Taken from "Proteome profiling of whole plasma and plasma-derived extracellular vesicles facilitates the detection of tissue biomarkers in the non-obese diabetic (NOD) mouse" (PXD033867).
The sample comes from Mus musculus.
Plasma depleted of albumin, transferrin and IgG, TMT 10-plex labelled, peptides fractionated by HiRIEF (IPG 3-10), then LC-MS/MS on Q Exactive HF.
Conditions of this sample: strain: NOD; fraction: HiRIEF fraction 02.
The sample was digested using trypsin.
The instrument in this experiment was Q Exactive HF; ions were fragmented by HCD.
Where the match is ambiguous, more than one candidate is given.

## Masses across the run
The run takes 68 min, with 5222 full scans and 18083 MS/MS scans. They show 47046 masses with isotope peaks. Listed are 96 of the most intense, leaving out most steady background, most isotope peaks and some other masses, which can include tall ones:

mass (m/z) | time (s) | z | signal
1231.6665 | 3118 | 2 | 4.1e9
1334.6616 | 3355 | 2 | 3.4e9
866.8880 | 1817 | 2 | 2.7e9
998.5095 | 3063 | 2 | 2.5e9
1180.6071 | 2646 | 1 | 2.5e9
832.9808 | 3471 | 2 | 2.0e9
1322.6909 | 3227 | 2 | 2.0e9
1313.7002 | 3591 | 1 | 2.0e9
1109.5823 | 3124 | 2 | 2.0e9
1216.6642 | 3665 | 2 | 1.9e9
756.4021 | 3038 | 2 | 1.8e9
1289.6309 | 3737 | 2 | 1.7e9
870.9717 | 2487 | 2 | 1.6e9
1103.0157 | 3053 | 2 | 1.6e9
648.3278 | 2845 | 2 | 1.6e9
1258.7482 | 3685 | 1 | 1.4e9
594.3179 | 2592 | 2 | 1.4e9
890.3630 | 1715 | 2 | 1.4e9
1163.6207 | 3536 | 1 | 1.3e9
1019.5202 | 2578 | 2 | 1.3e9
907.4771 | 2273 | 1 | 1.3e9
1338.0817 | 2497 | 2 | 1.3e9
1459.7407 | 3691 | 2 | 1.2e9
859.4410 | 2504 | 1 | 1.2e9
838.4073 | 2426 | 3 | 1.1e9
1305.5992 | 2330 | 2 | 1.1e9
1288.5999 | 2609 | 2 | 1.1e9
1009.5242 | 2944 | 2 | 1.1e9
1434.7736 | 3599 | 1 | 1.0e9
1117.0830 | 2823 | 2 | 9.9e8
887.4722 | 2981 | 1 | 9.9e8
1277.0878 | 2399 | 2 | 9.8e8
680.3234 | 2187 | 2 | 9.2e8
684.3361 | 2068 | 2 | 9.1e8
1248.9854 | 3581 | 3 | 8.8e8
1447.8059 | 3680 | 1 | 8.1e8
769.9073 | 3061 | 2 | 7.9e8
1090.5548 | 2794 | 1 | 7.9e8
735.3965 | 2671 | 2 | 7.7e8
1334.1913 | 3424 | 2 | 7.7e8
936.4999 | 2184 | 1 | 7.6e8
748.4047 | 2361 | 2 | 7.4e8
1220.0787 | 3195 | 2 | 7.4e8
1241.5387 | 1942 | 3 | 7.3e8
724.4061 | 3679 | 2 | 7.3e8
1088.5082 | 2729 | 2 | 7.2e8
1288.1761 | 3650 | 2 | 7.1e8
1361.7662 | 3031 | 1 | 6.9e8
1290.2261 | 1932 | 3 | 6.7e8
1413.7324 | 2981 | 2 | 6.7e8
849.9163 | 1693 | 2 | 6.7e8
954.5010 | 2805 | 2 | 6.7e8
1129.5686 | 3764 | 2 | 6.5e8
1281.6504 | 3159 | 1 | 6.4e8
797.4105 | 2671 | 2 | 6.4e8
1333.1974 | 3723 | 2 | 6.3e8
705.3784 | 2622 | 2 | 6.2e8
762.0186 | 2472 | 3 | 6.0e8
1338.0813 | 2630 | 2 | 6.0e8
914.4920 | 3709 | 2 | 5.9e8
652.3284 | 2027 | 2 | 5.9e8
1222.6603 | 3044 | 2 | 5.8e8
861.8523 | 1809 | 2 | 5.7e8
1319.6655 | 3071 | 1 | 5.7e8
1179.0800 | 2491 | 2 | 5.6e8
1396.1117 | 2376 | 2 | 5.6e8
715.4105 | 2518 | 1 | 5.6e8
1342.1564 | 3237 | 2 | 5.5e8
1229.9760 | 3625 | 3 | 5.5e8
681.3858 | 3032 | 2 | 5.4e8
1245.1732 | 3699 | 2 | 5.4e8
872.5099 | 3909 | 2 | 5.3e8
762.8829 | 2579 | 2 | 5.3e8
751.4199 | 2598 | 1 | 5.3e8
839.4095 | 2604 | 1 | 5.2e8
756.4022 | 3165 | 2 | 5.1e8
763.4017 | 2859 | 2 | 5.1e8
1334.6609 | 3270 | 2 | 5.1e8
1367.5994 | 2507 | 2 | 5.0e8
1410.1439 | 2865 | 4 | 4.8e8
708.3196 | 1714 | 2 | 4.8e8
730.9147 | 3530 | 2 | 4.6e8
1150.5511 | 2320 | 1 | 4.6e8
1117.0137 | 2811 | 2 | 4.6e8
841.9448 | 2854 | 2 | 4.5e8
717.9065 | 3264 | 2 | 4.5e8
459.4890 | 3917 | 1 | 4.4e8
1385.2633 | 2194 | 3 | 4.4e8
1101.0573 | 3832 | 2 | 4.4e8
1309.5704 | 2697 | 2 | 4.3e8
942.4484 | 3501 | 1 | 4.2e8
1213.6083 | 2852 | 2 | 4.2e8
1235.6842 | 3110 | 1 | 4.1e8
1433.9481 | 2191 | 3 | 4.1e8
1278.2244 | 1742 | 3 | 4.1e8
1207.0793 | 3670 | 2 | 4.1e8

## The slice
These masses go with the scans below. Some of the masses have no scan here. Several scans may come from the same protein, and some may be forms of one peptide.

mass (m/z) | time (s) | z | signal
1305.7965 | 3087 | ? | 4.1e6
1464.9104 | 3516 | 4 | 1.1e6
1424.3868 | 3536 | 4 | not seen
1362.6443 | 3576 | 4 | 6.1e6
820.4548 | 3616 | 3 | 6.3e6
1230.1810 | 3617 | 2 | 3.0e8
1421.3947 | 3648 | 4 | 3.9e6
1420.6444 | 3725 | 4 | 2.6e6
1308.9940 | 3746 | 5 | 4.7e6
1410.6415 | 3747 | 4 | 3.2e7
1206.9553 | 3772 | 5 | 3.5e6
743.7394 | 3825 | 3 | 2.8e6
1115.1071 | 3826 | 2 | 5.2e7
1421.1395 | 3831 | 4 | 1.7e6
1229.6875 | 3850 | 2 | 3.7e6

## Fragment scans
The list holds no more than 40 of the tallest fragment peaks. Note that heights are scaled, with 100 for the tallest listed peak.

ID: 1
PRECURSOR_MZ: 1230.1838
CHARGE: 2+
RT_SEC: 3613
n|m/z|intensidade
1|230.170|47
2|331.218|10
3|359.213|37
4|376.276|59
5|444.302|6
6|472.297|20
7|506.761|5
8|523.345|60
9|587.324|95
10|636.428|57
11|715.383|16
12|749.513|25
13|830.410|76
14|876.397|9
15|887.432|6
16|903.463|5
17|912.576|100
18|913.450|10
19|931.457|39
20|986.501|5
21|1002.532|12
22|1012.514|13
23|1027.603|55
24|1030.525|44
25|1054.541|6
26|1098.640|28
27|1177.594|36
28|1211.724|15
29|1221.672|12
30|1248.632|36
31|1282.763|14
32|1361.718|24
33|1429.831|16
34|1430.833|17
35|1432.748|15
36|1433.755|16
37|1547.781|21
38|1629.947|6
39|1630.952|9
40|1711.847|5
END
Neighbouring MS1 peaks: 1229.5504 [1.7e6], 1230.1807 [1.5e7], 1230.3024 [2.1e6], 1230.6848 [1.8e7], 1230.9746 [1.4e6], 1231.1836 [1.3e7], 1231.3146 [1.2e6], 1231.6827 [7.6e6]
Interpretation: (tmt)-ELDQDTVFALAN(deam)YILFK(tmt) 0.99
Ions assigned:
ion	m/z
y1	376.276
y2	523.345
y3	636.428
y4	749.513
y5	912.576
y6	1027.603
y7	1098.640
y8	1211.724
y9	1282.763
y10	1429.831
y12	1629.947
b1	359.213
b2	472.297
b3	587.324
b4	715.383
b5	830.410
b6	931.457
b7	1030.525
b8	1177.594
b9	1248.632
b10	1361.718
b11	1432.748
b12	1547.781
b6-H2O	913.450
b7-H2O	1012.514
a1	331.218
a2	444.302
a6	903.463
a7	1002.532
p-NH3^2	1221.672
tag ion	230.170
y10+i	1430.833
b11+i	1433.755
y12+i	1630.952

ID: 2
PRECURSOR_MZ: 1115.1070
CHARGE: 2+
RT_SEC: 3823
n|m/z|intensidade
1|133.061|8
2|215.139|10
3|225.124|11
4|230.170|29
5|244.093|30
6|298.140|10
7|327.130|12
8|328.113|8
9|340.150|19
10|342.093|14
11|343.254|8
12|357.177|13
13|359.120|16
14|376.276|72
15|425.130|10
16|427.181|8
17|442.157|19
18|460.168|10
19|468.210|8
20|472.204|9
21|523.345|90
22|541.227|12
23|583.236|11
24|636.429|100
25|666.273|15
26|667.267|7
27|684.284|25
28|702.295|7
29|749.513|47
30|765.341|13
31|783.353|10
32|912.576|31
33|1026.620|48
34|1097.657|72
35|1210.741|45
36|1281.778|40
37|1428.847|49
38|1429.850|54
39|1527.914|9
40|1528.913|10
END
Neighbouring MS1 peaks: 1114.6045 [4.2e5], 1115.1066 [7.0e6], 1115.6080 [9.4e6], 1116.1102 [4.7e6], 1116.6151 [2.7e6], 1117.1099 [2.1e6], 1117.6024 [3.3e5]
Against scan 1, this peptide measures about 230.15 Da lighter. Shared peaks include that scan's y1, y2, y3, y4 and y5.
Interpretation: ELDQDTVFALANYILFK(tmt) 0.99
Ions assigned:
ion	m/z
y1	376.276
y2	523.345
y3	636.429
y4	749.513
y5	912.576
y6	1026.620
y7	1097.657
y8	1210.741
y9	1281.778
y10	1428.847
y11	1527.914
b6	702.295
b2-H2O	225.124
b3-H2O	340.150
b4-H2O	468.210
b5-H2O	583.236
b6-H2O	684.284
b7-H2O	783.353
a2	215.139
int(DQ)	244.093
int(LDQ)	357.177
int(DQD)	359.120
int(DQDT)	460.168
int(LDQD)	472.204
tag ion	230.170
y10+i	1429.850
y11+i	1528.913

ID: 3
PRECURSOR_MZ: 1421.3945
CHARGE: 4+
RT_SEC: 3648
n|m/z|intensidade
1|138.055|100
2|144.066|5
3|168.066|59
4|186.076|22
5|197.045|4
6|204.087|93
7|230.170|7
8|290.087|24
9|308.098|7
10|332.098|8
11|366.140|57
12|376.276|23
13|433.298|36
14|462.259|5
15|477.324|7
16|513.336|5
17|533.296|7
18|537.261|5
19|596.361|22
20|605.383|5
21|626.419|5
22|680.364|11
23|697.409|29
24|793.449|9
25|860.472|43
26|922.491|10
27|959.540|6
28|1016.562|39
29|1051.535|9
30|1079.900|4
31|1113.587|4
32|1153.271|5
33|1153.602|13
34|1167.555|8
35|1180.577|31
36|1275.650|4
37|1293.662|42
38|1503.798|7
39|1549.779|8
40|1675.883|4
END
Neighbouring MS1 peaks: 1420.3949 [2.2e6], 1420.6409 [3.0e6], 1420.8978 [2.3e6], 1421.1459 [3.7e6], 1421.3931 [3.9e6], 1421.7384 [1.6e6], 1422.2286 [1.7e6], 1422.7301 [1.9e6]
Interpretation: unknown

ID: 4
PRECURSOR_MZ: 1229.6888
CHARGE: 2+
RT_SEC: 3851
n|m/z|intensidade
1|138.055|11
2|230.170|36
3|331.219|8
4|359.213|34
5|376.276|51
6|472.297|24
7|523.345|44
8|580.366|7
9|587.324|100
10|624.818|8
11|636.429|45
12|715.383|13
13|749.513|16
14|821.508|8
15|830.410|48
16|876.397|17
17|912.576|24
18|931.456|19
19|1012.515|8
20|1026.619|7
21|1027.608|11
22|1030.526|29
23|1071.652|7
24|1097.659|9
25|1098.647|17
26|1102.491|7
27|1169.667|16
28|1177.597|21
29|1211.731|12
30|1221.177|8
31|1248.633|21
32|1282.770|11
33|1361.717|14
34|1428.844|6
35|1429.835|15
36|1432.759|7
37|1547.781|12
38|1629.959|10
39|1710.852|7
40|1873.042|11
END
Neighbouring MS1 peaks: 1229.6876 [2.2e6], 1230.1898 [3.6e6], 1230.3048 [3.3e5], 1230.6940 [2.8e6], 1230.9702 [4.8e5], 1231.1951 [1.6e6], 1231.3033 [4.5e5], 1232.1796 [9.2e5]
Against scan 2, this peptide measures about 229.16 Da heavier. Recurring here: scan 2's y1, y2, y3, y4, y5, y6, y7 and y10. Moved by the same mass: that scan's b6 to 931.456.
Interpretation: (tmt)-ELDQDTVFALANYILFK(tmt) 0.99
Ions assigned:
ion	m/z
y1	376.276
y2	523.345
y3	636.429
y4	749.513
y5	912.576
y6	1026.619
y7	1097.659
y10	1428.844
b1	359.213
b2	472.297
b3	587.324
b4	715.383
b5	830.410
b6	931.456
b7	1030.526
b8	1177.597
b9	1248.633
b10	1361.717
b11	1432.759
b7-H2O	1012.515
a1	331.219
p-NH3^2	1221.177
tag ion	230.170

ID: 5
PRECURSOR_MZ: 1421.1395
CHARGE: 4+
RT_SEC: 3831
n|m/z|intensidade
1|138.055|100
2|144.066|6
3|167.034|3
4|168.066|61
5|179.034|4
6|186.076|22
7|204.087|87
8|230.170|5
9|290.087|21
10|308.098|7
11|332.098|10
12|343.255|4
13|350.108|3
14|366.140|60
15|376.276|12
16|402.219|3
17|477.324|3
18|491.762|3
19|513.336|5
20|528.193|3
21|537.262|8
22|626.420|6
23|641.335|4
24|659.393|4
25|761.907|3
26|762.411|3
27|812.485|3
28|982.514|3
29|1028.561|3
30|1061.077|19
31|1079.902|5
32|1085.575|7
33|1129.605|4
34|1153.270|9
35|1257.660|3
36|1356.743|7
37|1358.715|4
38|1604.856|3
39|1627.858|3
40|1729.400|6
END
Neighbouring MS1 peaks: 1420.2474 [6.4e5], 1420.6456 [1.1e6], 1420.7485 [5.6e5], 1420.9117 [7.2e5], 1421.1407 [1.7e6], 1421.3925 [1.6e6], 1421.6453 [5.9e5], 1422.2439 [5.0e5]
Interpretation: (tmt)-GDTHTQILEGLQFNLTQTSEADIHK(tmt), glycosylated (about 2425 Da of glycan, composition uncertain), taking the precursor as the M+2 isotope peak 0.90
Ions assigned:
ion	m/z
y1	376.276
y2	513.336
y3	626.420
y5	812.485
y7	1028.561
y8	1129.605
y9	1257.660
y10	1358.715
b2	402.219
b7	982.514
b7^2	491.762
b10^2	641.335
b12^2	761.907
ox HexNAc fragment	138.055
ox HexNAc fragment	144.066
ox HexNAc-2H2O	168.066
ox HexNAc-H2O	186.076
ox HexNAc	204.087
ox HexHexNAc	366.140
ox Hex2HexNAc	528.193
Y0^3	1085.575
Y1^3	1153.270
Y0^2	1627.858
Y1^2	1729.400
tag ion	230.170
b12^2+i	762.411

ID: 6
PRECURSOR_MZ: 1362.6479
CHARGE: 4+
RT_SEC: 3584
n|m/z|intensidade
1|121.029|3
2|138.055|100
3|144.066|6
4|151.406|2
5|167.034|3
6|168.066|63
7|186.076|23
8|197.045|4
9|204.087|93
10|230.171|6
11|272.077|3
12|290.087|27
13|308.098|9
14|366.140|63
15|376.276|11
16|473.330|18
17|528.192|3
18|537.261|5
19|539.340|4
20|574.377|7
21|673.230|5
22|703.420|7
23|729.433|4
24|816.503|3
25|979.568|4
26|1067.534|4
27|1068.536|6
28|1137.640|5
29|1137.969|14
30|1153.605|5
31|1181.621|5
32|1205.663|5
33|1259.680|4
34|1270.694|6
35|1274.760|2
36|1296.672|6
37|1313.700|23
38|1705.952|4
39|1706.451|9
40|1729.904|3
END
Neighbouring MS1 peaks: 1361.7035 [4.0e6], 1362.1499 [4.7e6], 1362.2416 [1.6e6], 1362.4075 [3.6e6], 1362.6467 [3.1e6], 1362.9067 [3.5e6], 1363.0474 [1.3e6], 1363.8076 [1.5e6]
Interpretation: no peptide assigned

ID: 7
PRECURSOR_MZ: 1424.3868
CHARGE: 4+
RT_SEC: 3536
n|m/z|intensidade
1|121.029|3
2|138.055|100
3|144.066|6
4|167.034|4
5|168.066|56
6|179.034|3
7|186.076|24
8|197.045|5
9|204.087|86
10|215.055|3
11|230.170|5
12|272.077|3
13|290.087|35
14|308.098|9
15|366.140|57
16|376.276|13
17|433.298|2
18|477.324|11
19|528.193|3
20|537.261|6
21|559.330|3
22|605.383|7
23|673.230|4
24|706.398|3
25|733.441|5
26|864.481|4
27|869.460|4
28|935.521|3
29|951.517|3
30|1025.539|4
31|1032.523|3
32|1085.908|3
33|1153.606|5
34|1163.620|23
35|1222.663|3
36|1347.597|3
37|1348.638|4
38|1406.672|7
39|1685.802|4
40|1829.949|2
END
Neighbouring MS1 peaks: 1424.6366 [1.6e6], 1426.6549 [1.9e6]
Interpretation: unidentified

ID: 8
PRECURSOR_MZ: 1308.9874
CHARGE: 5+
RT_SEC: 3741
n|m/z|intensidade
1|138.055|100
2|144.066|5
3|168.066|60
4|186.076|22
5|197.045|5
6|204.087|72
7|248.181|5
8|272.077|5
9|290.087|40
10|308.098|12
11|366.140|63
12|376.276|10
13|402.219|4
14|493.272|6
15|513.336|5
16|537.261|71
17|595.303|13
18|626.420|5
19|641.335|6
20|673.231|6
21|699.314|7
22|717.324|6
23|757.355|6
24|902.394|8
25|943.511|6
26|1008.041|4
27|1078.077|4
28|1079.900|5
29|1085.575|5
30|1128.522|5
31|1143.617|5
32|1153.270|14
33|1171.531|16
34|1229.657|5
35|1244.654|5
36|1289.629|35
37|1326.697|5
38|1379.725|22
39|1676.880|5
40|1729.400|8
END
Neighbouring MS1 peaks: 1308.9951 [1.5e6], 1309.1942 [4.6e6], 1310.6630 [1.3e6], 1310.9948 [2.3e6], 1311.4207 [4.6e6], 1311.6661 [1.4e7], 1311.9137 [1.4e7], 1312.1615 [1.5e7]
Interpretation: (tmt)-GDTHTQILEGLQFNLTQTSEADIHK(tmt) carrying about 3285 Da of N-glycan of unsettled composition, taking the precursor as the M+1 isotope peak 0.90
Ions assigned:
ion	m/z
y1	376.276
y2	513.336
y3	626.420
b2	402.219
b10^2	641.335
ox HexNAc fragment	138.055
ox HexNAc fragment	144.066
ox HexNAc-2H2O	168.066
ox HexNAc-H2O	186.076
ox HexNAc	204.087
ox HexHexNAc	366.140
Y0^3	1085.575
Y1^3	1153.270
Y1^2	1729.400

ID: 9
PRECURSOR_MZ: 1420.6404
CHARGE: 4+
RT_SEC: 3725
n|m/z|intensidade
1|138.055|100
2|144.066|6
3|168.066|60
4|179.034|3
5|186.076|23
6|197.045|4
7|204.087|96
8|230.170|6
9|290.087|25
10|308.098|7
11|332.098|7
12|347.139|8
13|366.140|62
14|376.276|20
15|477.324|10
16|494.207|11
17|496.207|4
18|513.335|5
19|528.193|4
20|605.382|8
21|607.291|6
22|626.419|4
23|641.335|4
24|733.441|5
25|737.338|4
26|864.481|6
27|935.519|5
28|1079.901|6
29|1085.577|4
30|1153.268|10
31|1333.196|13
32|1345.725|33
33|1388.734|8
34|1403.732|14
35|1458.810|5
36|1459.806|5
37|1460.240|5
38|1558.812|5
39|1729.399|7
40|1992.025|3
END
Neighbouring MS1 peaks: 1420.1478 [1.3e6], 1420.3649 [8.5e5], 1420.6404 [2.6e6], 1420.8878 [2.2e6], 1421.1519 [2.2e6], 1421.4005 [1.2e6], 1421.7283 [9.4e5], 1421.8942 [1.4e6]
Interpretation: unassigned

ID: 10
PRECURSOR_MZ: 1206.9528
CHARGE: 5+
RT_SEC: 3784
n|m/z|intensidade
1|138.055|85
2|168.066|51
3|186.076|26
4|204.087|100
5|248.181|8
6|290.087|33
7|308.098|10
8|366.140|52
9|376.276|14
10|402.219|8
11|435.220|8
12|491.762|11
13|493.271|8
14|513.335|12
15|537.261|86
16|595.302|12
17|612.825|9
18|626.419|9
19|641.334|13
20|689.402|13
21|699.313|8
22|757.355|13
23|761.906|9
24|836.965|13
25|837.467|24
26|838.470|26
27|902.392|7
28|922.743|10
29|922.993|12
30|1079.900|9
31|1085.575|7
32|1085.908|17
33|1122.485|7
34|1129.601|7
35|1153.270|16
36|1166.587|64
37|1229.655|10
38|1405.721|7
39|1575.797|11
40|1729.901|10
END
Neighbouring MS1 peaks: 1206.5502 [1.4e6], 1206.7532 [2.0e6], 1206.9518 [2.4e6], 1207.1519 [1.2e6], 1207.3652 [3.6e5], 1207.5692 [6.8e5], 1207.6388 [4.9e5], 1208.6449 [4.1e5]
Interpretation: (tmt)-GDTHTQILEGLQFNLTQTSEADIHK(tmt) carrying about 2774 Da of N-glycan of unsettled composition, taking the precursor as the M+2 isotope peak 0.90
Ions assigned:
ion	m/z
y1	376.276
y2	513.335
y3	626.419
y8	1129.601
b2	402.219
b6^2	435.220
b7^2	491.762
b9^2	612.825
b10^2	641.334
b12^2	761.906
ox HexNAc fragment	138.055
ox HexNAc-2H2O	168.066
ox HexNAc-H2O	186.076
ox HexNAc	204.087
ox HexHexNAc	366.140
Y0^3	1085.575
Y1^3	1153.270
Y0^3+i	1085.908

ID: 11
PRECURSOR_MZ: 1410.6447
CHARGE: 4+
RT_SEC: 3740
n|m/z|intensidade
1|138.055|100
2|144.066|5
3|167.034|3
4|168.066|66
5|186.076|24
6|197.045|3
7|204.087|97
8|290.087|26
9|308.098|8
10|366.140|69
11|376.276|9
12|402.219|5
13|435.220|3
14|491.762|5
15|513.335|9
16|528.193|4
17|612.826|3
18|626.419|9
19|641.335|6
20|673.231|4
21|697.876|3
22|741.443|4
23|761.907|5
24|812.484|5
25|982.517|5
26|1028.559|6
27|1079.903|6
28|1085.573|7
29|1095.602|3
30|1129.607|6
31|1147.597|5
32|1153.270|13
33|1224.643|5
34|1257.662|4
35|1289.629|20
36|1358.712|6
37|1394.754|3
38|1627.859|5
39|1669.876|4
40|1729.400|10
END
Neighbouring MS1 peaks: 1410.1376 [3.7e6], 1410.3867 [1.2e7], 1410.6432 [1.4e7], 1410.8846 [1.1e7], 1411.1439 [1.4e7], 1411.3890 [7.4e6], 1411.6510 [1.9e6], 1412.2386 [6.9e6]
Interpretation: (tmt)-GDTHTQILEGLQFNLTQTSEADIHK(tmt) plus an N-glycan near 2385 Da; its composition is open 0.90
Ions assigned:
ion	m/z
y1	376.276
y2	513.335
y3	626.419
y4	741.443
y5	812.484
y7	1028.559
y8	1129.607
y9	1257.662
y10	1358.712
b2	402.219
b6^2	435.220
b7	982.517
b7^2	491.762
b8	1095.602
b9	1224.643
b9^2	612.826
b10^2	641.335
b11	1394.754
b11^2	697.876
b12^2	761.907
b13	1669.876
ox HexNAc fragment	138.055
ox HexNAc fragment	144.066
ox HexNAc-2H2O	168.066
ox HexNAc-H2O	186.076
ox HexNAc	204.087
ox HexHexNAc	366.140
ox Hex2HexNAc	528.193
Y0^3	1085.573
Y1^3	1153.270
Y0^2	1627.859
Y1^2	1729.400

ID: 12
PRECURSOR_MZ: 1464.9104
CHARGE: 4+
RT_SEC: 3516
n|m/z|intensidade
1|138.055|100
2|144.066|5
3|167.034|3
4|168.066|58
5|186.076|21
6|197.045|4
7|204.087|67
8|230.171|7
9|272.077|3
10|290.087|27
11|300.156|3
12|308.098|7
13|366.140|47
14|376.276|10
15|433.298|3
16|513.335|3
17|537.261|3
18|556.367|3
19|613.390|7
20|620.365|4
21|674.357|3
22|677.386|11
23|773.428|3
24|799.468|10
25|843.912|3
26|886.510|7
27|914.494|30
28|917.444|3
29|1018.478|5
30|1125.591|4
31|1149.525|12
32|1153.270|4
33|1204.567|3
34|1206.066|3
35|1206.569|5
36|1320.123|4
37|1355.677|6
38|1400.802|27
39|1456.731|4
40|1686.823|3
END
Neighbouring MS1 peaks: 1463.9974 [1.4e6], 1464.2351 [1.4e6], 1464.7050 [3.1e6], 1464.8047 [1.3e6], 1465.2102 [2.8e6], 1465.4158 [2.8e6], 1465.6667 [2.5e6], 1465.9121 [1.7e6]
Interpretation: unassigned

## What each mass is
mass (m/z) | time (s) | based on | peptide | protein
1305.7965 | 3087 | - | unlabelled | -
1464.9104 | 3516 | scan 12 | unlabelled | -
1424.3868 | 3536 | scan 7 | unlabelled | -
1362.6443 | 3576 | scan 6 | unlabelled | -
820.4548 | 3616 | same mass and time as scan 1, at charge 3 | (tmt)-ELDQDTVFALAN(deam)YILFK(tmt) | Serpina1b
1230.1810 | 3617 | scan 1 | (tmt)-ELDQDTVFALAN(deam)YILFK(tmt) | Serpina1b
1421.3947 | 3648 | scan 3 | unlabelled | -
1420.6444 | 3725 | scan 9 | unlabelled | -
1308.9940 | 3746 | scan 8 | (tmt)-GDTHTQILEGLQFNLTQTSEADIHK(tmt), glycosylated (about 3285 Da of glycan, composition uncertain), taking the precursor as the M+1 isotope peak | Serpina1b (or a close relative)
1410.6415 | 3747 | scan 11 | (tmt)-GDTHTQILEGLQFNLTQTSEADIHK(tmt) plus an N-glycan near 2385 Da; its composition is open | Serpina1b (or a close relative)
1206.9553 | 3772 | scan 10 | (tmt)-GDTHTQILEGLQFNLTQTSEADIHK(tmt), glycosylated (about 2774 Da of glycan, composition uncertain), taking the precursor as the M+2 isotope peak | Serpina1b (or a close relative)
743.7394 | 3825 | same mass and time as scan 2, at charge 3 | ELDQDTVFALANYILFK(tmt) | Serpina1b
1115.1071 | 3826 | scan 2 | ELDQDTVFALANYILFK(tmt) | Serpina1b
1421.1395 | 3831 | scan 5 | (tmt)-GDTHTQILEGLQFNLTQTSEADIHK(tmt) plus an N-glycan near 2425 Da; its composition is open, taking the precursor as the M+2 isotope peak | Serpina1b (or a close relative)
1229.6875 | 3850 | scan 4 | (tmt)-ELDQDTVFALANYILFK(tmt) | Serpina1b

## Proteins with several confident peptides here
- Scans 1, 2, 4, 5, 8, 10 and 11: 2 peptides of Alpha-1-antitrypsin 1-2 (Serpina1b, P22599). These scans cover residues 88-112 and 193-209 of its 413 residues. 1 of the peptides could also come from a close relative.